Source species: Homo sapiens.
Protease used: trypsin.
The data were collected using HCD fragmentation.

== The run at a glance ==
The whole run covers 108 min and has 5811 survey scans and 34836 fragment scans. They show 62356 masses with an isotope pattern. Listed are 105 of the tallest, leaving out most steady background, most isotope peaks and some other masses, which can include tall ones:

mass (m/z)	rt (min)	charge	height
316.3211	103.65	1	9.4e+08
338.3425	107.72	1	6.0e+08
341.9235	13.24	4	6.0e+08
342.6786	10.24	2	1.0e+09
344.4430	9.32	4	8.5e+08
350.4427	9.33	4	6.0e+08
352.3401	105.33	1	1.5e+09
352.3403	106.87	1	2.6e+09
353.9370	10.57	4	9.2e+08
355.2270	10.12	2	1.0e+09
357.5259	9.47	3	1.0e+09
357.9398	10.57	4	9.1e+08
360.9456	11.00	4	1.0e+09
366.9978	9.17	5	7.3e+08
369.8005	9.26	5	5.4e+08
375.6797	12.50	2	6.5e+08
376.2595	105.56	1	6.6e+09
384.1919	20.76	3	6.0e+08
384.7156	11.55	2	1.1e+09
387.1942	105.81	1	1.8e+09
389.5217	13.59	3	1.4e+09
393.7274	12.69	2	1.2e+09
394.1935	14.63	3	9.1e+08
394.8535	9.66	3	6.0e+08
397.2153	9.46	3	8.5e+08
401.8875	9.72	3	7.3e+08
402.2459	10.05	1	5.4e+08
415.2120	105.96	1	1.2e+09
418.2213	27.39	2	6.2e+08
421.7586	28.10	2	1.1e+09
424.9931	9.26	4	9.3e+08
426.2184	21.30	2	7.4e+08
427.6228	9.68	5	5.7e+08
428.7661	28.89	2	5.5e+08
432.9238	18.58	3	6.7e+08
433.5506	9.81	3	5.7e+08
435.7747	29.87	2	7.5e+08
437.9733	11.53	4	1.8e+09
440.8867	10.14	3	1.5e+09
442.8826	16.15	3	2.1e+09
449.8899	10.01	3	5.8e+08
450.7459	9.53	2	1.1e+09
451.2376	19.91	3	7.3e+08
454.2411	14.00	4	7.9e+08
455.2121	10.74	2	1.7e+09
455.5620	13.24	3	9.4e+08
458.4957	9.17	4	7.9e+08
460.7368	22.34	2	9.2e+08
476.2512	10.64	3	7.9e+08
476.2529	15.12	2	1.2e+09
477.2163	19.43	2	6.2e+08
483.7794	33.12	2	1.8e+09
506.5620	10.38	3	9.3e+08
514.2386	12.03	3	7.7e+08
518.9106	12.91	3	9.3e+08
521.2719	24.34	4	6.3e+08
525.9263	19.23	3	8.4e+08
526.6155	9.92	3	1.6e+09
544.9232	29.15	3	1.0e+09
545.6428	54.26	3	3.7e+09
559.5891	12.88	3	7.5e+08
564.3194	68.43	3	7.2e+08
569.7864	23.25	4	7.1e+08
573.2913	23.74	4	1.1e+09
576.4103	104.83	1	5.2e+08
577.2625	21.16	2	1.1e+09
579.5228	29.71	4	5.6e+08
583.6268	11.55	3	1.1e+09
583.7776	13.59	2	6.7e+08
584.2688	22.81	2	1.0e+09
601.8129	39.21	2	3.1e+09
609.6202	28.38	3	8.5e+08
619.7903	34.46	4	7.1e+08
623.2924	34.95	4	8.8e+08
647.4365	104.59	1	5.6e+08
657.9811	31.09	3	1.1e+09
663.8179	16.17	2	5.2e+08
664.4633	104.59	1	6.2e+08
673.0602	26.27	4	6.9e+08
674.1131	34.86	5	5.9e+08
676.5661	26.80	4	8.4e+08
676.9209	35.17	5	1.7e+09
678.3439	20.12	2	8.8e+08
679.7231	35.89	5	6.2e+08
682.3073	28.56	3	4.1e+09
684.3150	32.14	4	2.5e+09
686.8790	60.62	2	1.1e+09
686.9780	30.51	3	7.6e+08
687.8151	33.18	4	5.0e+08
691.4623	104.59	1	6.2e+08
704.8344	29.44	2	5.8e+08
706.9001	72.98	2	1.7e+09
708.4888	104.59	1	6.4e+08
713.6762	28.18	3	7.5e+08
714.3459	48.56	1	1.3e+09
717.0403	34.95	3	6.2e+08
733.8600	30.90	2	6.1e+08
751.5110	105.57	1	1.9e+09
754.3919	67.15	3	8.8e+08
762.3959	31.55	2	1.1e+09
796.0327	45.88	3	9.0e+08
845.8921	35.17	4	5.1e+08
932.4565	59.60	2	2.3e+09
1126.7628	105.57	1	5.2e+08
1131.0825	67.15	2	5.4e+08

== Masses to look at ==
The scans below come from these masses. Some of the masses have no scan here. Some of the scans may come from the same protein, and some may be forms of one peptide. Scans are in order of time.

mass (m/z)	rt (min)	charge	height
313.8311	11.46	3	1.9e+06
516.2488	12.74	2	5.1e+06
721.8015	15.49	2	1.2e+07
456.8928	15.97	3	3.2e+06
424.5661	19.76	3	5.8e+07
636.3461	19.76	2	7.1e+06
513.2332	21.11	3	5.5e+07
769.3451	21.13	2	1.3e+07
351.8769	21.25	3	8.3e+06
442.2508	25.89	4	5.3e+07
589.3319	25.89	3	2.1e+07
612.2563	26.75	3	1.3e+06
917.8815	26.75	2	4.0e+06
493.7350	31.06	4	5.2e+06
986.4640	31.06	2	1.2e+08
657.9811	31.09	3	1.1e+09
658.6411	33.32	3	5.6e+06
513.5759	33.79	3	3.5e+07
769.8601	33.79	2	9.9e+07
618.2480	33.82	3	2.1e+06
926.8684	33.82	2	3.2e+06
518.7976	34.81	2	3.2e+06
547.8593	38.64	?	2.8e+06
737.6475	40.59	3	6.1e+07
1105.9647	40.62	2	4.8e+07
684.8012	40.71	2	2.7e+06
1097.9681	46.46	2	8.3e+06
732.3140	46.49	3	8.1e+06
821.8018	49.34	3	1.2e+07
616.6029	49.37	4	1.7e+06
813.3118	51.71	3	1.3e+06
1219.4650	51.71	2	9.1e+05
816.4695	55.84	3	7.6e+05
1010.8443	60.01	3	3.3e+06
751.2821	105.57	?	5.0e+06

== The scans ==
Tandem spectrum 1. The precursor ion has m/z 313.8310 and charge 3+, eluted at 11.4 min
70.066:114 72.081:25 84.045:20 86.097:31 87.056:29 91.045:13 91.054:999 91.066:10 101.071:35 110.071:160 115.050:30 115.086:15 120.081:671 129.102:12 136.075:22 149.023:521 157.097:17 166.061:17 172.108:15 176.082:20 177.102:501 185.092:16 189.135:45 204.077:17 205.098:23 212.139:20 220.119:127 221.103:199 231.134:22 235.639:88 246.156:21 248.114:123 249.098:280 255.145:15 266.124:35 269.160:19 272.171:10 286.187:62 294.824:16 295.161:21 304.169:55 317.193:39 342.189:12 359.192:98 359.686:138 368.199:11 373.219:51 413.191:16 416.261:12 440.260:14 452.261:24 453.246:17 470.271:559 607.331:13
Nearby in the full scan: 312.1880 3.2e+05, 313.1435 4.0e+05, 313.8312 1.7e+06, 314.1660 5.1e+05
Suggested sequence: GFQHPSPR[Methyl] (99%)
Source protein: Double-stranded RNA-specific adenosine deaminase (ADAR, P55265)
Fragment matches:
70.066 → imm P
84.045 → imm Q-NH3
101.071 → imm Q
110.071 → imm H
120.081 → imm F
157.097 → internal-PS-CO
172.108 → y1-NH3
177.102 → a2
185.092 → internal-PS
189.135 → y1
205.098 → b2
235.639 → y4²⁺
266.124 → internal-QH
269.160 → y2-NH3
286.187 → y2
294.824 → y7³⁺
295.161 → y5-H2O²⁺
304.169 → y5²⁺
359.192 → y6-H2O²⁺
359.686 → y6-NH3²⁺
368.199 → y6²⁺
373.219 → y3
413.191 → internal-FQH
452.261 → y4-H2O
453.246 → y4-NH3
470.271 → y4
607.331 → y5

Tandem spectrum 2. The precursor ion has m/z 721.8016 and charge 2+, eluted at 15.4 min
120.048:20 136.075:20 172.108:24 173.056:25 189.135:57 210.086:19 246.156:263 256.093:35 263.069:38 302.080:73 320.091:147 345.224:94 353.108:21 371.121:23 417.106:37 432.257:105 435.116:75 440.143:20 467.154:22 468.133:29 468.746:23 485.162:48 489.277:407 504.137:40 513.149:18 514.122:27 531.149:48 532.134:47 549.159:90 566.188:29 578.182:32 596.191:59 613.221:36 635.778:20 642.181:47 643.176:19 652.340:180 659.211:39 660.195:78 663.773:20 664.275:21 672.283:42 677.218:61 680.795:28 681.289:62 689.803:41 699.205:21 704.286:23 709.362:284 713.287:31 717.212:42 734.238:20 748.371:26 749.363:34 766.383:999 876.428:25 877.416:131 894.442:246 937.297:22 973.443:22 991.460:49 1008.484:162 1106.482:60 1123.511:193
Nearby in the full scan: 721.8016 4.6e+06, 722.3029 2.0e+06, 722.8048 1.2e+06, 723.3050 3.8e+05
Suggested sequence: DGM[Oxidation]DNQGGYGSVGR[Methyl] (99%)
Source protein: Heterogeneous nuclear ribonucleoprotein H3 (HNRNPH3, P31942)
Fragment matches:
136.075 → imm Y
172.108 → y1-NH3
173.056 → b2
189.135 → y1
246.156 → y2
256.093 → b3-CH4SO
263.069 → internal-M[Oxidation]D
302.080 → b3-H2O
320.091 → b3
345.224 → y3
371.121 → b4-CH4SO
417.106 → b4-H2O
432.257 → y4
435.116 → b4
485.162 → b5-CH4SO
489.277 → y5
531.149 → b5-H2O
532.134 → b5-NH3
549.159 → b5
613.221 → b6-CH4SO
635.778 → y12²⁺
652.340 → y6
659.211 → b6-H2O
660.195 → b6-NH3
677.218 → b6
689.803 → precursor-CH4SO²⁺
709.362 → y7
713.287 → precursor-NH3²⁺
717.212 → b7-NH3
734.238 → b7
748.371 → y8-H2O
749.363 → y8-NH3
766.383 → y8
876.428 → y9-H2O
877.416 → y9-NH3
894.442 → y9
937.297 → b9-NH3
991.460 → y10-NH3
1008.484 → y10
1106.482 → y11-NH3
1123.511 → y11

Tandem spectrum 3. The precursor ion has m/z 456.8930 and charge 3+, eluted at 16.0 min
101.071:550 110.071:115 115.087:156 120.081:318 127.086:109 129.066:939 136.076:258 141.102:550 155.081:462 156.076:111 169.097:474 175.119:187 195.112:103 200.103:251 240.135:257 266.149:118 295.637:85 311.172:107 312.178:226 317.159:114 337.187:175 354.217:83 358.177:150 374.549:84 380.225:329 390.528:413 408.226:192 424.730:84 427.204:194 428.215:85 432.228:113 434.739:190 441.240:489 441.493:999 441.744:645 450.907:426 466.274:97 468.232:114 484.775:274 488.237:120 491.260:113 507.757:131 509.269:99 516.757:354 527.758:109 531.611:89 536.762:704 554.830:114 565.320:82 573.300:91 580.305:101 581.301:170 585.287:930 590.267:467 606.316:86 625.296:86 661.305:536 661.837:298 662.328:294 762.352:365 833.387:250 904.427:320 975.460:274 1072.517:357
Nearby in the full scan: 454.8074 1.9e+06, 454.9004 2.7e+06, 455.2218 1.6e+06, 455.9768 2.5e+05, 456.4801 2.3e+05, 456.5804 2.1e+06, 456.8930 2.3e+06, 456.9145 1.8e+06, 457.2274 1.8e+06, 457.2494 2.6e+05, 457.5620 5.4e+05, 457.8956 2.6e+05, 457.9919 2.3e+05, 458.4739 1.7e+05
Suggested sequence: GAAPPAAATAYDRH (99%)
Source protein: Paired box protein Pax-5 (PAX5, Q02548)
Fragment matches:
101.071 → a2
110.071 → imm H
129.066 → b2
136.076 → imm Y
141.102 → internal-AP-CO
156.076 → y1
169.097 → internal-AP
195.112 → internal-PP
200.103 → b3
240.135 → internal-AAP
266.149 → internal-APP
295.637 → y4²⁺
311.172 → internal-PAAA
312.178 → y2
337.187 → internal-AAPP
390.528 → y11³⁺
408.226 → internal-PPAAA
427.204 → y3
488.237 → y9²⁺
509.269 → internal-PPAAAT
527.758 → y10-H2O²⁺
536.762 → y10²⁺
585.287 → y11²⁺
590.267 → y4
661.305 → y5
762.352 → y6
833.387 → y7
904.427 → y8
975.460 → y9
1072.517 → y10

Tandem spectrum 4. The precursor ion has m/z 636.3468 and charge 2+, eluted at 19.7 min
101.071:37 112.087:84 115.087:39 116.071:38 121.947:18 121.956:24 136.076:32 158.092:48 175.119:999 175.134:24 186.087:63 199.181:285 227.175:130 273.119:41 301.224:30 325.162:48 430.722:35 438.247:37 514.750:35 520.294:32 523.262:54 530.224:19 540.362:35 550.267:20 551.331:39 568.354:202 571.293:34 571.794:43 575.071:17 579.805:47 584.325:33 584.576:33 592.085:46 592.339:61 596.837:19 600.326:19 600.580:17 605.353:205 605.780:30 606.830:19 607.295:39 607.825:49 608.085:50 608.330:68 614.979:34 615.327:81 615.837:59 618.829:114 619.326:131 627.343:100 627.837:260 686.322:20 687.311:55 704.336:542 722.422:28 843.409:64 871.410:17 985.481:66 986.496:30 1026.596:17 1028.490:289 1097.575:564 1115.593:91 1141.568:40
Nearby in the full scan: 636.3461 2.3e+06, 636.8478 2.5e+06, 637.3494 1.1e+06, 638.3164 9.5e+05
Suggested sequence: LLGQRPGPYDR (99%)
Source protein: Heterogeneous nuclear ribonucleoprotein H3 (HNRNPH3, P31942)
Fragment matches:
101.071 → imm Q
112.087 → imm R-NH3
136.076 → imm Y
158.092 → y1-NH3
175.119 → y1
186.087 → internal-GQ
199.181 → a2
227.175 → b2
273.119 → y2-NH3
430.722 → y7²⁺
514.750 → y9-NH3²⁺
523.262 → y9²⁺
530.224 → internal-PGPYD
540.362 → a5
550.267 → y4
551.331 → b5-NH3
568.354 → b5
571.293 → y10-NH3²⁺
571.794 → y10-NH3²⁺ isotope
579.805 → y10²⁺
627.343 → precursor-H2O²⁺
627.837 → precursor-NH3²⁺
686.322 → y6-H2O
687.311 → y6-NH3
704.336 → y6
843.409 → y7-NH3
1028.490 → y9-NH3
1097.575 → b10
1141.568 → y10-NH3

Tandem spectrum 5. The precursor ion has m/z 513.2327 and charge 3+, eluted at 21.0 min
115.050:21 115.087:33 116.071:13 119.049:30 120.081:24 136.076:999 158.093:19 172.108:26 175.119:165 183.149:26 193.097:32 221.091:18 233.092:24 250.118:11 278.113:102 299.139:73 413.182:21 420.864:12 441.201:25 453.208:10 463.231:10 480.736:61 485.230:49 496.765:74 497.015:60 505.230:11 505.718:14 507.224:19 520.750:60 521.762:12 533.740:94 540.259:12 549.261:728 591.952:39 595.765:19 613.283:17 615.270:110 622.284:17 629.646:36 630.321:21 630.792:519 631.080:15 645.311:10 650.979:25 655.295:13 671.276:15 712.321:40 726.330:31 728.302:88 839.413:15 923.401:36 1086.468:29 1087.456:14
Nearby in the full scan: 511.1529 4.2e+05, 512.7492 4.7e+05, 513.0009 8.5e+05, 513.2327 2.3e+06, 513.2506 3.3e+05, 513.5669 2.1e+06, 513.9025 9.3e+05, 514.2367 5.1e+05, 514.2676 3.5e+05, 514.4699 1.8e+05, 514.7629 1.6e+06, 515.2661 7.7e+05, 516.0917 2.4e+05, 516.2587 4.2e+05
Suggested sequence: GGYYGAGR[Dimethyl]GSMYDR (90%)
Source protein: Heterogeneous nuclear ribonucleoprotein H3 (HNRNPH3, P31942)
Fragment matches:
115.050 → b2
136.076 → imm Y
158.093 → y1-NH3
175.119 → y1
193.097 → internal-GY-CO
221.091 → internal-GY
250.118 → a3
278.113 → b3
420.864 → y11³⁺
453.208 → y3
485.230 → y8²⁺
507.224 → precursor-H2O³⁺
520.750 → y9²⁺
540.259 → y10-H2O²⁺
549.261 → y10²⁺
622.284 → y11-NH3²⁺
630.792 → y11²⁺
671.276 → y5
712.321 → y12²⁺
728.302 → y6

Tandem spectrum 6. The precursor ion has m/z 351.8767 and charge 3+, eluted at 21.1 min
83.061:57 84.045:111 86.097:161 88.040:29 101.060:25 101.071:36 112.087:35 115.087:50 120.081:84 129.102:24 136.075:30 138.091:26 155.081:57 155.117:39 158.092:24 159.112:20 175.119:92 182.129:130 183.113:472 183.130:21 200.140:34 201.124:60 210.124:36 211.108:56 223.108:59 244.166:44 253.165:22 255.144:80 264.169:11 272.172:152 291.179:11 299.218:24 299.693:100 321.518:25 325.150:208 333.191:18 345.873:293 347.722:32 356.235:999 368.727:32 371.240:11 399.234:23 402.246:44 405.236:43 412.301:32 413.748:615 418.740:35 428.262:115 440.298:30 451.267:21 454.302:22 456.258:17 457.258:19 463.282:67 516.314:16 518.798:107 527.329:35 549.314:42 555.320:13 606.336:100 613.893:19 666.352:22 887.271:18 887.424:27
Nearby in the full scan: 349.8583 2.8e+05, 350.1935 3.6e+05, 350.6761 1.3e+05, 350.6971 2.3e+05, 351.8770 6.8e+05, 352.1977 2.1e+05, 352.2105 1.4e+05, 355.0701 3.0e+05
Suggested sequence: QVDIR[Methyl]GVPR (99%)
Source protein: Double-stranded RNA-specific adenosine deaminase (ADAR, P55265)
Fragment matches:
84.045 → imm Q-NH3
86.097 → imm L/I
88.040 → imm D
101.071 → a1
112.087 → imm R-NH3
158.092 → y1-NH3
175.119 → y1
200.140 → a2
210.124 → b2-H2O
211.108 → b2-NH3
255.144 → y2-NH3
272.172 → y2
291.179 → y5-NH3²⁺
299.693 → y5²⁺
325.150 → b3-H2O
333.191 → b6-H2O²⁺
345.873 → precursor-H2O³⁺
347.722 → y6-NH3²⁺
356.235 → y6²⁺
371.240 → y3
399.234 → internal-DIR[Methyl]
405.236 → y7-NH3²⁺
413.748 → y7²⁺
428.262 → y4
440.298 → internal-IR[Methyl]GV
456.258 → internal-DIR[Methyl]G
463.282 → y8²⁺
666.352 → b6-NH3

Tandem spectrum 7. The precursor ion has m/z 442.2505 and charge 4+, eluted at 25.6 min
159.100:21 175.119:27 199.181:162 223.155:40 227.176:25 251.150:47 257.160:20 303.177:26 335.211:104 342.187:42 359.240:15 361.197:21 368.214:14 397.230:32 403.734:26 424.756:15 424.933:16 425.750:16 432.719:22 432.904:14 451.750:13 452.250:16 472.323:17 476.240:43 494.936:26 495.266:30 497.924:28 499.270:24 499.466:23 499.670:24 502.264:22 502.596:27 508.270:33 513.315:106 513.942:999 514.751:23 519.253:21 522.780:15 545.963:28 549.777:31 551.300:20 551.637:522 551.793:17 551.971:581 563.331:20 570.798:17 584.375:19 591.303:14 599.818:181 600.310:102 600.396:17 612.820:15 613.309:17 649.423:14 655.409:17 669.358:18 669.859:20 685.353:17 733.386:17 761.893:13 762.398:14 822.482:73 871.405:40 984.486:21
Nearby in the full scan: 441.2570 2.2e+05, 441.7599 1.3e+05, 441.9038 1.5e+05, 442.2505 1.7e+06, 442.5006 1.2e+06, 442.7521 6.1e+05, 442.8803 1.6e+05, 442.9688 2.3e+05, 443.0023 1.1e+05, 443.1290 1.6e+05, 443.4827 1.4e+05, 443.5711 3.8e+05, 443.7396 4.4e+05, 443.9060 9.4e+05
Suggested sequence: LLGQRPGPYDRPIGGR[Methyl] (95%)
Source protein: Heterogeneous nuclear ribonucleoprotein H3 (HNRNPH3, P31942)
Fragment matches:
199.181 → a2
227.176 → b2
257.160 → y5²⁺
303.177 → y3
335.211 → y6²⁺
342.187 → internal-GQR
452.250 → y12³⁺
494.936 → y13³⁺
495.266 → y13³⁺ isotope
513.315 → y5
513.942 → y14³⁺
522.780 → y9²⁺
551.300 → y10²⁺
551.637 → y15³⁺
551.971 → y15³⁺ isotope
591.303 → y11-NH3²⁺
599.818 → y11²⁺
669.358 → y12-NH3²⁺
669.859 → y12-NH3²⁺ isotope
733.386 → y13-NH3²⁺
761.893 → y14-NH3²⁺
762.398 → y14-NH3²⁺ isotope

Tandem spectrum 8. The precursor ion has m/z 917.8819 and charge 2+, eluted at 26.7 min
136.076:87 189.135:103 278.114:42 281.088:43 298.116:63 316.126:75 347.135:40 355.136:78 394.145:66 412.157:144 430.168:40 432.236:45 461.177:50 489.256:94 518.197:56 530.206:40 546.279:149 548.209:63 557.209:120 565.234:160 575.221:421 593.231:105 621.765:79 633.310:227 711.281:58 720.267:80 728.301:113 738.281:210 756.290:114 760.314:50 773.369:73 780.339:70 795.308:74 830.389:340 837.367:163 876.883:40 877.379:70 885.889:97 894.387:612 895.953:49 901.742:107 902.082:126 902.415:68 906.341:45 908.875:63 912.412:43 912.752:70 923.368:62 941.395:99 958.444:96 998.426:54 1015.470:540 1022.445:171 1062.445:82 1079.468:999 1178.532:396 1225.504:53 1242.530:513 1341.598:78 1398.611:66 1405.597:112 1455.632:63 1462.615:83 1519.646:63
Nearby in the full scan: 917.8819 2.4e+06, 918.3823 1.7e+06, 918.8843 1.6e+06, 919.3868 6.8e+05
Suggested sequence: GGGGSGGYYGQGGM[Oxidation]SGGGWR[Methyl] (99%)
Source protein: Heterogeneous nuclear ribonucleoprotein H3 (HNRNPH3, P31942)
Fragment matches:
136.076 → imm Y
189.135 → y1
278.114 → internal-GGY
298.116 → b5-H2O
316.126 → b5
355.136 → b6-H2O
412.157 → b7-H2O
430.168 → b7
432.236 → y3
489.256 → y4
546.279 → y5
565.234 → a8
575.221 → b8-H2O
593.231 → b8
621.765 → y12²⁺
633.310 → y6
728.301 → a9
738.281 → b9-H2O
756.290 → b9
760.314 → y15²⁺
773.369 → y8-CH4SO
780.339 → y7
795.308 → b10-H2O
830.389 → y9-CH4SO
837.367 → y8
894.387 → y9
908.875 → precursor-H2O²⁺
923.368 → b11-H2O
958.444 → y10-CH4SO
1015.470 → y11-CH4SO
1022.445 → y10
1062.445 → y11-NH3
1079.468 → y11
1178.532 → y12-CH4SO
1225.504 → y12-NH3
1242.530 → y12
1341.598 → y13-CH4SO
1398.611 → y14-CH4SO
1405.597 → y13
1455.632 → y15-CH4SO
1462.615 → y14
1519.646 → y15

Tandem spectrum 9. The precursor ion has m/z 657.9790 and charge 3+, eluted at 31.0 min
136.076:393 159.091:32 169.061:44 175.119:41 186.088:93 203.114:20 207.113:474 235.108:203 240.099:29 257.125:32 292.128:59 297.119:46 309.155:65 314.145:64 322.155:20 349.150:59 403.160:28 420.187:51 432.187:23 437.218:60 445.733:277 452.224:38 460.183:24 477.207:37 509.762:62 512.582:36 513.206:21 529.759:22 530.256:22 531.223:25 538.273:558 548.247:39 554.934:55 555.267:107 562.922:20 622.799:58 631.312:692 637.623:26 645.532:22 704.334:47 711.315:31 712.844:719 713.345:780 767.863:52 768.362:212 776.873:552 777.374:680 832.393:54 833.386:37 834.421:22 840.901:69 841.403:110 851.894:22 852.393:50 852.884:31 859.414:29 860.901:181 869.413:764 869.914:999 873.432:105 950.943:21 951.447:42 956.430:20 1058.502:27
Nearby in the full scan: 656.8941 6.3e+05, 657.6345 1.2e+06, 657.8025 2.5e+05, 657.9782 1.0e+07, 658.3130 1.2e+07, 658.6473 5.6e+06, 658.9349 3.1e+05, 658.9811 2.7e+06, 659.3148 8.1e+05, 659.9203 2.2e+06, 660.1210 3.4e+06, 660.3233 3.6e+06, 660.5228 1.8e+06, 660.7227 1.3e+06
Suggested sequence: AYGQQYWGQPGNR[Methyl]GGYR (99%)
Source protein: Heterogeneous nuclear ribonucleoprotein U-like protein 2 (HNRNPUL2, Q1KMD3)
Fragment matches:
136.076 → imm Y
159.091 → imm W
175.119 → y1
186.088 → internal-GQ
207.113 → a2
235.108 → b2
257.125 → internal-QQ
292.128 → b3
314.145 → internal-GQQ
349.150 → internal-YGQ
403.160 → b4-NH3
420.187 → b4
437.218 → y8-NH3²⁺
445.733 → y8²⁺
452.224 → y4
477.207 → internal-YGQQ
509.762 → y9²⁺
529.759 → y10-NH3²⁺
531.223 → b5-NH3
538.273 → y10²⁺
548.247 → b5
622.799 → y11-NH3²⁺
631.312 → y11²⁺
704.334 → y12-NH3²⁺
711.315 → b6
712.844 → y12²⁺
713.345 → y12²⁺ isotope
768.362 → y13-NH3²⁺
776.873 → y13²⁺
777.374 → y13²⁺ isotope
832.393 → y14-NH3²⁺
840.901 → y14²⁺
841.403 → y14²⁺ isotope
860.901 → y15-NH3²⁺
869.413 → y15²⁺
869.914 → y15²⁺ isotope
873.432 → y8-NH3
950.943 → y16²⁺
951.447 → y16²⁺ isotope

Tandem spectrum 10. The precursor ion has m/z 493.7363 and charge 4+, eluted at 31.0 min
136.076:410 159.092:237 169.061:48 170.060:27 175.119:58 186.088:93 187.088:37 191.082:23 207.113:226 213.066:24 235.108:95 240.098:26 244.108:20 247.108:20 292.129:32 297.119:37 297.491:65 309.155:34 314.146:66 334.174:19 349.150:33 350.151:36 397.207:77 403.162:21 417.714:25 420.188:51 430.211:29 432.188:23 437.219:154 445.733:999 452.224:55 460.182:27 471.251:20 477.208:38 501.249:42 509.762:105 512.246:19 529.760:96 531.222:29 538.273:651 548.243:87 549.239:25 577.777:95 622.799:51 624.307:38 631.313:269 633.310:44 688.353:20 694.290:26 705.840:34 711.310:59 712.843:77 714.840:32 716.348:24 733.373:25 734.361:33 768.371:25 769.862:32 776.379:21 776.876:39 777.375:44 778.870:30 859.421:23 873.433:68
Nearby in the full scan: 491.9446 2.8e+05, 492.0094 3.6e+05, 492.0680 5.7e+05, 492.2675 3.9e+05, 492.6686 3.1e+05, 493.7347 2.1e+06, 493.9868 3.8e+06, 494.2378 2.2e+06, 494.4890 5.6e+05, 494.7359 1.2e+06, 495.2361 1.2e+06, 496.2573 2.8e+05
Same neutral mass as scan 9, at another charge and at about the same time. Shared peaks include scan 9's y1, y4, y8²⁺, y9²⁺, y10²⁺, y11²⁺, y12²⁺ and y13²⁺.
Suggested sequence: AYGQQYWGQPGNR[Methyl]GGYR (99%)
Source protein: Heterogeneous nuclear ribonucleoprotein U-like protein 2 (HNRNPUL2, Q1KMD3)
Fragment matches:
136.076 → imm Y
159.092 → imm W
175.119 → y1
186.088 → internal-GQ
207.113 → a2
235.108 → b2
244.108 → internal-WG
292.129 → b3
297.491 → y8³⁺
314.146 → internal-GQQ
349.150 → internal-YGQ
350.151 → internal-YW
397.207 → y7²⁺
403.162 → b4-NH3
420.188 → b4
437.219 → y8-NH3²⁺
445.733 → y8²⁺
452.224 → y4
477.208 → internal-YGQQ
501.249 → y9-NH3²⁺
509.762 → y9²⁺
529.760 → y10-NH3²⁺
531.222 → b5-NH3
538.273 → y10²⁺
548.243 → b5
622.799 → y11-NH3²⁺
631.313 → y11²⁺
711.310 → b6
712.843 → y12²⁺
776.379 → y7-NH3
776.876 → y13²⁺
777.375 → y13²⁺ isotope
873.433 → y8-NH3

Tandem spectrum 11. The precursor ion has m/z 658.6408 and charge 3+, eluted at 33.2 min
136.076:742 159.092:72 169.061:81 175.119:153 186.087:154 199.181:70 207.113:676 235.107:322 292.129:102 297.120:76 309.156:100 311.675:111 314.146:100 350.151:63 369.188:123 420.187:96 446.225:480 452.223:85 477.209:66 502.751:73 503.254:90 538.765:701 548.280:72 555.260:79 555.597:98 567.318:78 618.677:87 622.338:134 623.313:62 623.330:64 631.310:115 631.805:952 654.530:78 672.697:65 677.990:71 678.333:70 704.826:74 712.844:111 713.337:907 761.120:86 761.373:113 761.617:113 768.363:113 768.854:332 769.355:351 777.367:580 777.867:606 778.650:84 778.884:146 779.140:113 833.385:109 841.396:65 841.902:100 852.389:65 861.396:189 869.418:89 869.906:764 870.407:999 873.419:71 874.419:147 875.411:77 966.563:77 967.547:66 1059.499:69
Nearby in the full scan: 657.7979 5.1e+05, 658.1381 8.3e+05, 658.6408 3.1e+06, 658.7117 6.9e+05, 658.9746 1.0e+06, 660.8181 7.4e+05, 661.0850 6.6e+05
Suggested sequence: AYGQQYWGQP[Oxidation]GNRGGYR (35%) or another sequence or form (65%)
Source protein: Heterogeneous nuclear ribonucleoprotein U-like protein 2 (HNRNPUL2, Q1KMD3), if the peptide is right
Fragment matches:
136.076 → imm Y
159.092 → imm W
175.119 → y1
207.113 → a2
235.107 → b2
292.129 → b3
314.146 → internal-GQQ
420.187 → b4
452.223 → y4
477.209 → internal-YGQQ
555.260 → internal-P[Oxidation]GNRGG
769.355 → y13-NH3²⁺
777.867 → y13²⁺
833.385 → y14-NH3²⁺
841.902 → y14²⁺
870.407 → y15²⁺
875.411 → y8-NH3

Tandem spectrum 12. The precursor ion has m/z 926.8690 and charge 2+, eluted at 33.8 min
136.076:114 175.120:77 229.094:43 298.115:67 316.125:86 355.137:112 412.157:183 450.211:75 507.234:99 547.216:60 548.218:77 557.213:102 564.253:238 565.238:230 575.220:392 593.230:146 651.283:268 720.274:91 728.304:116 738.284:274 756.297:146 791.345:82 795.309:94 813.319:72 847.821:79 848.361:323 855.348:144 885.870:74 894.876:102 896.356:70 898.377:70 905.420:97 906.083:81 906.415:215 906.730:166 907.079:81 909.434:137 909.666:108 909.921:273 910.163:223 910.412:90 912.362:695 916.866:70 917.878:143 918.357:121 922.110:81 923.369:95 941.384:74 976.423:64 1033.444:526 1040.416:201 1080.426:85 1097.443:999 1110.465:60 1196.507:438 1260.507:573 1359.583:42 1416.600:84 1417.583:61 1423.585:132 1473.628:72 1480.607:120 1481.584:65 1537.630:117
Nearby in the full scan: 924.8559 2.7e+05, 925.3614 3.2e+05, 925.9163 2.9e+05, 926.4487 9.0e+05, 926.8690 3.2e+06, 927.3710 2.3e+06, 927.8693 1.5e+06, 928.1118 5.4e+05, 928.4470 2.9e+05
Against scan 8, this peptide measures about 17.97 Da heavier. The peaks in common include that scan's b5, b8 and b9. Shifted by that mass: that scan's y3 to 450.211, y4 to 507.234, y5 to 564.253, y6 to 651.283, y8 to 855.348.
Suggested sequence: GGGGSGGYYGQGGM[Oxidation]SGGGW[Dioxidation]R (85%) or another sequence or form (15%)
Source protein: Heterogeneous nuclear ribonucleoprotein H3 (HNRNPH3, P31942)
Fragment matches:
136.076 → imm Y
175.120 → y1
229.094 → b4
298.115 → b5-H2O
316.125 → b5
355.137 → b6-H2O
412.157 → b7-H2O
450.211 → y3
507.234 → y4
547.216 → y5-NH3
564.253 → y5
565.238 → a8
575.220 → b8-H2O
593.230 → b8
651.283 → y6
728.304 → a9
738.284 → b9-H2O
756.297 → b9
791.345 → y8-CH4SO
795.309 → b10-H2O
813.319 → b10
855.348 → y8
894.876 → precursor-CH4SO²⁺
912.362 → y9
917.878 → precursor-H2O²⁺
918.357 → precursor-NH3²⁺
923.369 → b11-H2O
941.384 → b11
976.423 → y10-CH4SO
1033.444 → y11-CH4SO
1040.416 → y10
1080.426 → y11-NH3
1097.443 → y11
1196.507 → y12-CH4SO
1260.507 → y12
1359.583 → y13-CH4SO
1416.600 → y14-CH4SO
1423.585 → y13
1473.628 → y15-CH4SO
1480.607 → y14
1537.630 → y15

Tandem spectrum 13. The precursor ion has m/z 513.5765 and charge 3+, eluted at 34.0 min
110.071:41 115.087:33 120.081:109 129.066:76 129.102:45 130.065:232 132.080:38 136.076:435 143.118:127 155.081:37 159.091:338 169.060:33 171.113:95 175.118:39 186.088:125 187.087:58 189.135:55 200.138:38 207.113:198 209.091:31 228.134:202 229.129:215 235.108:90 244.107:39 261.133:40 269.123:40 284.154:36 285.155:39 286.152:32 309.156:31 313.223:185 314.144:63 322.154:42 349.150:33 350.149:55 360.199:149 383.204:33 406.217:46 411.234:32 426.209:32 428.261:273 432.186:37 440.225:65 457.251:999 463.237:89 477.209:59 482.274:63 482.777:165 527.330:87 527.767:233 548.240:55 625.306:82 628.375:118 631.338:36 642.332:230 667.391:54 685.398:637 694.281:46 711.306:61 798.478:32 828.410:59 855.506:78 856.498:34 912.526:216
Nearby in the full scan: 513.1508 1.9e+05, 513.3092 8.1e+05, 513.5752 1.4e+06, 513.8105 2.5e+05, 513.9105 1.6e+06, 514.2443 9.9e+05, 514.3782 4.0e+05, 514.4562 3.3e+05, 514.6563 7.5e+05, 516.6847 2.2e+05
Against scan 9, this peptide measures about 433.21 Da lighter. The peaks in common include that scan's b2, b5 and b6. Shifted by that mass, divided by the ion's charge: scan 9's y8²⁺ to 229.129 (y4²⁺ here).
Suggested sequence: AYGQQYWGQPGNR[Methyl] (99%)
Source protein: Heterogeneous nuclear ribonucleoprotein U-like protein 2 (HNRNPUL2, Q1KMD3)
Fragment matches:
136.076 → imm Y
155.081 → internal-PG
159.091 → imm W
186.088 → internal-GQ
189.135 → y1
207.113 → a2
229.129 → y4²⁺
235.108 → b2
244.107 → internal-WG
269.123 → internal-PGN
286.152 → y2-NH3
314.144 → internal-GQQ
322.154 → internal-YW-CO
349.150 → internal-YGQ
350.149 → internal-YW
360.199 → y3
440.225 → y4-NH3
457.251 → y4
477.209 → internal-YGQQ
548.240 → b5
625.306 → y6-NH3
642.332 → y6
694.281 → b6-NH3
711.306 → b6
828.410 → y7

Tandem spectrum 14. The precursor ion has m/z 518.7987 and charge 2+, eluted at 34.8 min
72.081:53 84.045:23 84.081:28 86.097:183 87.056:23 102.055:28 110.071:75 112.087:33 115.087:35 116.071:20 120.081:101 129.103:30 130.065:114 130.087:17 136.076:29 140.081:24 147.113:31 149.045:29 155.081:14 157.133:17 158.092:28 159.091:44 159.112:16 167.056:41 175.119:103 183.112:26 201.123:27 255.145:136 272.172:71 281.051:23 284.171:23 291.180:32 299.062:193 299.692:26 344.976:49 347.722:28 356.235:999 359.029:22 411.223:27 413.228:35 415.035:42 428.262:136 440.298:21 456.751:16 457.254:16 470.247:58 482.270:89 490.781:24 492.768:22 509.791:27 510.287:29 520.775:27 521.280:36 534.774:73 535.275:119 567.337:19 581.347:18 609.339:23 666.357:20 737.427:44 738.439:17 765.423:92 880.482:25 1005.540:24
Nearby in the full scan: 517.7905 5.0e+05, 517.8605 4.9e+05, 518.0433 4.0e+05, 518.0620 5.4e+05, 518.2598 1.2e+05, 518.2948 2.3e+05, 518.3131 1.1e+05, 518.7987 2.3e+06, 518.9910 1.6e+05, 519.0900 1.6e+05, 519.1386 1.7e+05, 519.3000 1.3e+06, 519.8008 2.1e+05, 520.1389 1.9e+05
Against scan 6, the neutral mass is about 17.03 Da lighter. The peaks in common include that scan's y1, y2, y4, y5²⁺ and y6²⁺.
Suggested sequence: [Gln->pyro-Glu]-QVDIR[Methyl]GVPR (99%)
Source protein: Double-stranded RNA-specific adenosine deaminase (ADAR, P55265)
Fragment matches:
72.081 → imm V
84.045 → a1
86.097 → imm L/I
112.087 → imm R-NH3
158.092 → y1-NH3
175.119 → y1
183.112 → a2
255.145 → y2-NH3
272.172 → y2
291.180 → y5-NH3²⁺
299.692 → y5²⁺
347.722 → y6-NH3²⁺
356.235 → y6²⁺
428.262 → y4
440.298 → internal-IR[Methyl]GV
509.791 → precursor-H2O²⁺
510.287 → precursor-NH3²⁺
581.347 → y5-NH3
609.339 → b5
666.357 → b6
737.427 → a7
765.423 → b7

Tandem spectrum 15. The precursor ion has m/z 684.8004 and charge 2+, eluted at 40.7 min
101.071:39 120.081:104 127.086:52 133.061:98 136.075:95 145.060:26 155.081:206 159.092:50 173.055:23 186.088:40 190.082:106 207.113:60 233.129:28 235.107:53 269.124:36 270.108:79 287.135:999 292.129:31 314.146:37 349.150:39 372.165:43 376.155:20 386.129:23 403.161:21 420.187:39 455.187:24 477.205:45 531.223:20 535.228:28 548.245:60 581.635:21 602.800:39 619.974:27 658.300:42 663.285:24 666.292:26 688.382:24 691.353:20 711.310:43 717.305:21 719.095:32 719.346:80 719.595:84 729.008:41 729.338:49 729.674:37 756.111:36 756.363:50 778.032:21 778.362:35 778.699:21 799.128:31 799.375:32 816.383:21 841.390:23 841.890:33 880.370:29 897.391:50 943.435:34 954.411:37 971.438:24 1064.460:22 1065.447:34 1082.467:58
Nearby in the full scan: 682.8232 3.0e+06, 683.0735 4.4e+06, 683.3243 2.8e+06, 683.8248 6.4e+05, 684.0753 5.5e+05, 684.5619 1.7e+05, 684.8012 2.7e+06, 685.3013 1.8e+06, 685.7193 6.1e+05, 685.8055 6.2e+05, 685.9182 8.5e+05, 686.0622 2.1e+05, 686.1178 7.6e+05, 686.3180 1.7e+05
Relative to scan 13, the neutral mass is about 170.12 Da lighter. The peaks in common include scan 13's b2, b5 and b6. Shifted by that mass: that scan's y3 to 190.082 (y2 here), y4 to 287.135 (y3 here), y7 to 658.300 (y6 here).
Suggested sequence: AYGQQYWGQPGN (99%)
Source protein: Heterogeneous nuclear ribonucleoprotein U-like protein 2 (HNRNPUL2, Q1KMD3)
Fragment matches:
101.071 → imm Q
127.086 → internal-PG-CO
133.061 → y1
136.075 → imm Y
155.081 → internal-PG
159.092 → imm W
173.055 → y2-NH3
186.088 → internal-GQ
190.082 → y2
207.113 → a2
235.107 → b2
269.124 → y3-H2O
270.108 → y3-NH3
287.135 → y3
292.129 → b3
314.146 → internal-GQQ
349.150 → internal-YGQ
372.165 → internal-WGQ
403.161 → b4-NH3
420.187 → b4
455.187 → y5-NH3
477.205 → internal-YGQQ
531.223 → b5-NH3
535.228 → internal-QYWG
548.245 → b5
658.300 → y6
711.310 → b6
880.370 → b7-NH3
897.391 → b7
954.411 → b8
1064.460 → b9-H2O
1065.447 → b9-NH3
1082.467 → b9

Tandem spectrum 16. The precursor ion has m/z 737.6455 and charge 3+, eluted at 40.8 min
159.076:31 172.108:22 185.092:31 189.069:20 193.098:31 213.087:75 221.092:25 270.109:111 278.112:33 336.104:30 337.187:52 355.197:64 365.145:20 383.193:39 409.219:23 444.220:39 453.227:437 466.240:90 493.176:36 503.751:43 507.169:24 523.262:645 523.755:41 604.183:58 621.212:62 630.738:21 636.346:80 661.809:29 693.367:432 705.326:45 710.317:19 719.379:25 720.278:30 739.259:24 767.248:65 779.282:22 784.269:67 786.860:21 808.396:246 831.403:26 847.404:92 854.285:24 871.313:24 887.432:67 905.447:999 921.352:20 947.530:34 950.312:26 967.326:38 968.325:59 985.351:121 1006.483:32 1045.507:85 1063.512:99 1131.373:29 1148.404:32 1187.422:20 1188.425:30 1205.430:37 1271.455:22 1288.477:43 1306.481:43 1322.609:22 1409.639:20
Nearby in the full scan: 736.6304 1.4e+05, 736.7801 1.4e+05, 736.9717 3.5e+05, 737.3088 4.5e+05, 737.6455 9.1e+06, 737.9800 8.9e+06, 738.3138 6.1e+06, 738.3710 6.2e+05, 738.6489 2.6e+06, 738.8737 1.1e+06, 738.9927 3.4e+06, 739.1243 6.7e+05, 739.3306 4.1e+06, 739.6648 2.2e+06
Suggested sequence: MGM[Oxidation]GNNYSGGYGTPDGLGGYGR[Methyl] (90%) or M[Oxidation]GMGNNYSGGYGTPDGLGGYGR[Methyl] (10%)
Source protein: Heterogeneous nuclear ribonucleoprotein H3 (HNRNPH3, P31942)
Fragment matches under the best match:
159.076 → internal-GT
172.108 → y1-NH3
185.092 → internal-PD-CO
189.069 → b2
193.098 → internal-GY-CO
213.087 → internal-PD
221.092 → internal-GY
270.109 → internal-PDG
278.112 → internal-NY
336.104 → b3
365.145 → internal-NYS
383.193 → internal-PDGL
409.219 → y3
444.220 → y9-H2O²⁺
453.227 → y9²⁺
466.240 → y4
503.751 → y10²⁺
507.169 → b5
523.262 → y5
604.183 → b6-NH3
621.212 → b6
636.346 → y6
661.809 → y14-H2O²⁺
693.367 → y7
705.326 → y15-H2O²⁺
720.278 → b7-CH4SO
767.248 → b7-NH3
784.269 → b7
786.860 → y16-H2O²⁺
808.396 → y8
854.285 → b8-NH3
871.313 → b8
887.432 → y9-H2O
905.447 → y9
921.352 → b10-CH4SO
968.325 → b10-NH3
985.351 → b10
1045.507 → y11-H2O
1063.512 → y11
1148.404 → b11
1187.422 → b12-H2O
1205.430 → b12
1288.477 → b13-H2O
1306.481 → b13
1322.609 → y14-H2O
1409.639 → y15-H2O

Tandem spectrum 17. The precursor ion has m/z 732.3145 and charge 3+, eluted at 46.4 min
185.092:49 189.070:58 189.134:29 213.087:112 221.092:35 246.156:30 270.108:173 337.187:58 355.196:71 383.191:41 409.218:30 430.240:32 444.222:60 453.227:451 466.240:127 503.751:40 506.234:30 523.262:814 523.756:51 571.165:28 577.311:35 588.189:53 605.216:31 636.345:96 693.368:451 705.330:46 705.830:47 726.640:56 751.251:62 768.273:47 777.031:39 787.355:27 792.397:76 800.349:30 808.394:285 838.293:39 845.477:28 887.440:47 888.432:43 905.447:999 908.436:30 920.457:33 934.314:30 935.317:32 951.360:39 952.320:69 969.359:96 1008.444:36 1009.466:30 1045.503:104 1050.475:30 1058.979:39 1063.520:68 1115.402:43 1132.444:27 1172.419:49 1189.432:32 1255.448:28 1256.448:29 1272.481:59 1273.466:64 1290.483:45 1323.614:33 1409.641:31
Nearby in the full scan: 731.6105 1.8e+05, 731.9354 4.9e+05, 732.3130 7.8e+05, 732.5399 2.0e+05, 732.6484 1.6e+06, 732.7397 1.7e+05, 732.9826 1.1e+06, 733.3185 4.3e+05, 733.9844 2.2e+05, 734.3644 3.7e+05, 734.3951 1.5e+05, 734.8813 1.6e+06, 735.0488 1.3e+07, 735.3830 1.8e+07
Relative to scan 16, this peptide measures about 15.99 Da lighter. The peaks in common include that scan's y5, y6, y7, y8, y9, y9²⁺, y10²⁺ and y11. Moved by the same mass: scan 16's b6 to 605.216, b7 to 768.273, b10 to 969.359, b12 to 1189.432, b13 to 1290.483.
Suggested sequence: MGMGNNYSGGYGTPDGLGGYGR[Methyl] (99%)
Source protein: Heterogeneous nuclear ribonucleoprotein H3 (HNRNPH3, P31942)
Fragment matches:
185.092 → internal-PD-CO
189.070 → b2
189.134 → y1
213.087 → internal-PD
221.092 → internal-GY
246.156 → y2
270.108 → internal-PDG
383.191 → internal-PDGL
409.218 → y3
444.222 → y9-H2O²⁺
453.227 → y9²⁺
466.240 → y4
503.751 → y10²⁺
506.234 → y5-NH3
523.262 → y5
588.189 → b6-NH3
605.216 → b6
636.345 → y6
693.368 → y7
705.330 → y15-H2O²⁺
705.830 → y15-H2O²⁺ isotope
726.640 → precursor-NH3³⁺
751.251 → b7-NH3
768.273 → b7
787.355 → y16-NH3²⁺
808.394 → y8
838.293 → b8-NH3
887.440 → y9-H2O
905.447 → y9
952.320 → b10-NH3
969.359 → b10
1045.503 → y11-H2O
1063.520 → y11
1172.419 → b12-NH3
1189.432 → b12
1272.481 → b13-H2O
1273.466 → b13-NH3
1290.483 → b13
1409.641 → y15-H2O

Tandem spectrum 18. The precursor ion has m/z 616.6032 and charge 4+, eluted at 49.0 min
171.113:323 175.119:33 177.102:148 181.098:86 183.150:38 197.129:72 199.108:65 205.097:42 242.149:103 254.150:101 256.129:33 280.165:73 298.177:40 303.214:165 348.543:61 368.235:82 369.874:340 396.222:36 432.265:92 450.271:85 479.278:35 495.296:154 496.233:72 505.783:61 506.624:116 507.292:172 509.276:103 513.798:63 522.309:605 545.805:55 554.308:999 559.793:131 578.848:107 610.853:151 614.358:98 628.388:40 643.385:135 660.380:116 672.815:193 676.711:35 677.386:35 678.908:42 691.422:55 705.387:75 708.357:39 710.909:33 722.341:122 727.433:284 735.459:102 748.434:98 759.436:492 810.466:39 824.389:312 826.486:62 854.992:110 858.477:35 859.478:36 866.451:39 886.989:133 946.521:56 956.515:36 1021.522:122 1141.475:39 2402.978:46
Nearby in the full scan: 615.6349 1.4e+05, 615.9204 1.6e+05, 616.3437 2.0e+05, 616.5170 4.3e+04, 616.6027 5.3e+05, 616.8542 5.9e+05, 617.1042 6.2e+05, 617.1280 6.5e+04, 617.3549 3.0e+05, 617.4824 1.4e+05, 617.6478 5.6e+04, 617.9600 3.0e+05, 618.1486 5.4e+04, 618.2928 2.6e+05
Suggested sequence: VAAPVGPVGPTPTVLPM[Oxidation]GAPVPR[Methyl]PR (95%)
Source protein: Splicing factor 3B subunit 2 (SF3B2, Q13435)
Fragment matches:
171.113 → b2
175.119 → y1
181.098 → internal-PT-H2O
197.129 → internal-PV
199.108 → internal-PT
242.149 → b3
254.150 → internal-PVG
256.129 → internal-GPT
280.165 → internal-PTV-H2O
298.177 → internal-PTV
368.235 → y6²⁺
369.874 → y10³⁺
432.265 → y8²⁺
450.271 → internal-PVGPV
495.296 → b6
505.783 → y9²⁺
506.624 → y14³⁺
507.292 → internal-PVGPVG
522.309 → y4-NH3
554.308 → y10²⁺
578.848 → y11-CH4SO²⁺
610.853 → y11²⁺
628.388 → y12-CH4SO²⁺
660.380 → y12²⁺
678.908 → y13-CH4SO²⁺
691.422 → b8
710.909 → y13²⁺
727.433 → y14-CH4SO²⁺
735.459 → y6
748.434 → b9
759.436 → y14²⁺
826.486 → y16-CH4SO²⁺
854.992 → y17-CH4SO²⁺
858.477 → y16²⁺
886.989 → y17²⁺
946.521 → b11

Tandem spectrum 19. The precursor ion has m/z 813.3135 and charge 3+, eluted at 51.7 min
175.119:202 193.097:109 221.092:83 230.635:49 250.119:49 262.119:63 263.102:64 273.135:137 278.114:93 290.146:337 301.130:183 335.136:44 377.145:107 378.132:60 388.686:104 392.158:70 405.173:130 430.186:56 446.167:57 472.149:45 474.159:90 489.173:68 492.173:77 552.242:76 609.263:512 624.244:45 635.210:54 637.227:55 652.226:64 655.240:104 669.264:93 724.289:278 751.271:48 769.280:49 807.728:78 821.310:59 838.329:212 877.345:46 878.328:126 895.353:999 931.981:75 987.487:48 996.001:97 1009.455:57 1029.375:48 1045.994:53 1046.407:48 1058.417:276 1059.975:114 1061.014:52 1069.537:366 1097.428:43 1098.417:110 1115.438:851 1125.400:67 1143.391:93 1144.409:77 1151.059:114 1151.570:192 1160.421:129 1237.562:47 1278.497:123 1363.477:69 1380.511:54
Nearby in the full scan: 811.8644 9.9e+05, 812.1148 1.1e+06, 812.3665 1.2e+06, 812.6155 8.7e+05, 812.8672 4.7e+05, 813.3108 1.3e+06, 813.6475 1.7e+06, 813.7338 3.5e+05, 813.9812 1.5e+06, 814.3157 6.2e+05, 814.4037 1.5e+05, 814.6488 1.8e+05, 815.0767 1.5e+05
Suggested sequence: GGFDDYGGYNNYGYGNDGFDDR (99%)
Source protein: Heterogeneous nuclear ribonucleoprotein H3 (HNRNPH3, P31942)
Fragment matches:
175.119 → y1
193.097 → internal-YG-CO
221.092 → internal-YG
250.119 → internal-YN-CO
262.119 → b3
263.102 → internal-FD
278.114 → internal-YN
290.146 → y2
335.136 → internal-GYN
377.145 → b4
378.132 → internal-FDD
392.158 → internal-YNN
405.173 → y3
474.159 → b5-H2O
492.173 → b5
552.242 → y4
609.263 → y5
637.227 → b6-H2O
655.240 → b6
724.289 → y6
751.271 → b8-H2O
769.280 → b8
821.310 → y7-NH3
838.329 → y7
877.345 → y8-H2O
878.328 → y8-NH3
895.353 → y8
1058.417 → y9
1097.428 → y10-H2O
1098.417 → y10-NH3
1115.438 → y10
1143.391 → b11-NH3
1160.421 → b11
1278.497 → y11
1363.477 → b13-NH3
1380.511 → b13

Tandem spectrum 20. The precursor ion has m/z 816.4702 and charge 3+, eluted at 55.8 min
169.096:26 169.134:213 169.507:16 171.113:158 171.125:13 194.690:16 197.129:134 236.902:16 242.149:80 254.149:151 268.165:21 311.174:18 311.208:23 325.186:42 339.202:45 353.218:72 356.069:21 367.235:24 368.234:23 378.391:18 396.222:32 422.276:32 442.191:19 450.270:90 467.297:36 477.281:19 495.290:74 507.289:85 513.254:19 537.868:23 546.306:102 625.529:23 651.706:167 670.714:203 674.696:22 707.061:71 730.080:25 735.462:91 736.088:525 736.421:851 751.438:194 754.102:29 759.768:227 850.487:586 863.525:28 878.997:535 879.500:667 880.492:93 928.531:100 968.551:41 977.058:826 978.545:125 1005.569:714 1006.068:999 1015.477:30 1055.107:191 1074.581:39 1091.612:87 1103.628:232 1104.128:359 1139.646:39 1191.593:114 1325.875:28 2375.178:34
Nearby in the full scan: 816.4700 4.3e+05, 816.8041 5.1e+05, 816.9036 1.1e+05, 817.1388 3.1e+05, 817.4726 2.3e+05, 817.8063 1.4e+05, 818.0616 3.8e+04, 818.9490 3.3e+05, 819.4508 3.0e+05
Compared with scan 18, the neutral mass is about 15.99 Da lighter. The peaks in common include scan 18's b2, b3, b6, y6 and y6²⁺. Moved by the same mass, divided by the ion's charge: that scan's y10²⁺ to 546.306, y14²⁺ to 751.438, y16²⁺ to 850.487, y17²⁺ to 878.997.
Suggested sequence: VAAPVGPVGPTPTVLPMGAPVPR[Methyl]PR (90%) or VAAPVGPVGPTPTVLPMGAPVPRPR[Methyl] (10%)
Source protein: Splicing factor 3B subunit 2 (SF3B2, Q13435)
Fragment matches under the best match:
169.096 → internal-AP
169.134 → internal-PV-CO
171.113 → b2
197.129 → internal-PV
242.149 → b3
254.149 → internal-PVG
268.165 → internal-APV
311.208 → a4
325.186 → internal-APVG
339.202 → b4
353.218 → internal-VGPV
368.234 → y6²⁺
450.270 → internal-PVGPV
467.297 → a6
477.281 → b6-H2O
495.290 → b6
507.289 → internal-PVGPVG
546.306 → y10²⁺
735.462 → y6
736.088 → y22³⁺
736.421 → y22³⁺ isotope
751.438 → y14²⁺
759.768 → y23³⁺
850.487 → y16²⁺
863.525 → y8
878.997 → y17²⁺
879.500 → y17²⁺ isotope
928.531 → y18²⁺
968.551 → y19-NH3²⁺
977.058 → y19²⁺
1005.569 → y20²⁺
1006.068 → y20²⁺ isotope
1055.107 → y21²⁺
1074.581 → y10-NH3
1091.612 → y10
1103.628 → y22²⁺
1104.128 → y22²⁺ isotope

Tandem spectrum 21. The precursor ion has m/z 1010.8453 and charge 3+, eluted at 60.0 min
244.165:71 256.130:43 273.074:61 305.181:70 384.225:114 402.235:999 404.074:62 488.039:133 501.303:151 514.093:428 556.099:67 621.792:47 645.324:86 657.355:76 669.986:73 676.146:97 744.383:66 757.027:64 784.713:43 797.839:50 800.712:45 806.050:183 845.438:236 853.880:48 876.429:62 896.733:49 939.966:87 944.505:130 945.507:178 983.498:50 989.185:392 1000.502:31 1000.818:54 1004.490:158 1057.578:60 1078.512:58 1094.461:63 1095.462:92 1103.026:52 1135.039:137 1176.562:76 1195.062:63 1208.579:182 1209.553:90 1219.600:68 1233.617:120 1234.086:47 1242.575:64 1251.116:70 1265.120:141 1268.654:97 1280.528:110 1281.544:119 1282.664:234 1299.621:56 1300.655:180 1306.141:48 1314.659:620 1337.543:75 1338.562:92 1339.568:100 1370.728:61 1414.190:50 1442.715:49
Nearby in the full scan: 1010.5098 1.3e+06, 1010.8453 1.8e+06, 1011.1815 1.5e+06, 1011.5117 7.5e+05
Suggested sequence: not identified

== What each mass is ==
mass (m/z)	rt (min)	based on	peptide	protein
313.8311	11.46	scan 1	GFQHPSPR[Methyl]	ADAR
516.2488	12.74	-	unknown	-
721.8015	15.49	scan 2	DGM[Oxidation]DNQGGYGSVGR[Methyl]	HNRNPH3
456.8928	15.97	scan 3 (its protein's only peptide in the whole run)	GAAPPAAATAYDRH	PAX5 (rests on one peptide)
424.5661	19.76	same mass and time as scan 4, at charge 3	LLGQRPGPYDR	HNRNPH3
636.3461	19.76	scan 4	LLGQRPGPYDR	HNRNPH3
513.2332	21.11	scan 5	GGYYGAGR[Dimethyl]GSMYDR	HNRNPH3
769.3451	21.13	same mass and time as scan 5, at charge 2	GGYYGAGR[Dimethyl]GSMYDR	HNRNPH3
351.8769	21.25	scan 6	QVDIR[Methyl]GVPR	ADAR
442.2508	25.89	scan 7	LLGQRPGPYDRPIGGR[Methyl]	HNRNPH3
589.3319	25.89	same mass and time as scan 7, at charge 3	LLGQRPGPYDRPIGGR[Methyl]	HNRNPH3
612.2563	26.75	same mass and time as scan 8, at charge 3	GGGGSGGYYGQGGM[Oxidation]SGGGWR[Methyl]	HNRNPH3
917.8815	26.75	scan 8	GGGGSGGYYGQGGM[Oxidation]SGGGWR[Methyl]	HNRNPH3
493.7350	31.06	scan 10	AYGQQYWGQPGNR[Methyl]GGYR	HNRNPUL2
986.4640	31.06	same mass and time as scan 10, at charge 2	AYGQQYWGQPGNR[Methyl]GGYR	HNRNPUL2
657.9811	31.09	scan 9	AYGQQYWGQPGNR[Methyl]GGYR	HNRNPUL2
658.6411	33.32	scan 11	AYGQQYWGQP[Oxidation]GNRGGYR (only a guess)	HNRNPUL2, if the peptide is right
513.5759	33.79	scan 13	AYGQQYWGQPGNR[Methyl]	HNRNPUL2
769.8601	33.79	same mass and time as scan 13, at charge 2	AYGQQYWGQPGNR[Methyl]	HNRNPUL2
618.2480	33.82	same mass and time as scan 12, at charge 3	GGGGSGGYYGQGGM[Oxidation]SGGGW[Dioxidation]R	HNRNPH3
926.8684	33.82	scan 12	GGGGSGGYYGQGGM[Oxidation]SGGGW[Dioxidation]R	HNRNPH3
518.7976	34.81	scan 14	[Gln->pyro-Glu]-QVDIR[Methyl]GVPR	ADAR
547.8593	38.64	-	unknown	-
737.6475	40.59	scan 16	MGM[Oxidation]GNNYSGGYGTPDGLGGYGR[Methyl] (site uncertain)	HNRNPH3
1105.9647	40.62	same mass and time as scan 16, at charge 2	MGM[Oxidation]GNNYSGGYGTPDGLGGYGR[Methyl] (site uncertain)	HNRNPH3
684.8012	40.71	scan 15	AYGQQYWGQPGN	HNRNPUL2
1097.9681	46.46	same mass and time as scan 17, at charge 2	MGMGNNYSGGYGTPDGLGGYGR[Methyl]	HNRNPH3
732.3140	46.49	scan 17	MGMGNNYSGGYGTPDGLGGYGR[Methyl]	HNRNPH3
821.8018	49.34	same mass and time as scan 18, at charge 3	VAAPVGPVGPTPTVLPM[Oxidation]GAPVPR[Methyl]PR	SF3B2
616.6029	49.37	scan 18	VAAPVGPVGPTPTVLPM[Oxidation]GAPVPR[Methyl]PR	SF3B2
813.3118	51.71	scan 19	GGFDDYGGYNNYGYGNDGFDDR	HNRNPH3
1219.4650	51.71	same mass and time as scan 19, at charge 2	GGFDDYGGYNNYGYGNDGFDDR	HNRNPH3
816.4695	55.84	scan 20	VAAPVGPVGPTPTVLPMGAPVPR[Methyl]PR (site uncertain)	SF3B2
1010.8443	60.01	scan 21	unknown	-
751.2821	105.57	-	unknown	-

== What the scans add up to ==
- Scans 1, 6 and 14: 2 peptides of Double-stranded RNA-specific adenosine deaminase (ADAR, P55265). These scans cover residues 87-95 and 107-114 of its 1226 residues.
- Scans 2, 4, 5, 7, 8, 12, 16, 17 and 19: 7 peptides of Heterogeneous nuclear ribonucleoprotein H3 (HNRNPH3, P31942). These scans cover residues 106-135, 148-169 and 288-343 of its 346 residues.
- Scans 9, 10, 13 and 15: 3 peptides of Heterogeneous nuclear ribonucleoprotein U-like protein 2 (HNRNPUL2, Q1KMD3). These scans cover residues 672-688 of its 747 residues. Scan 11 may belong here too.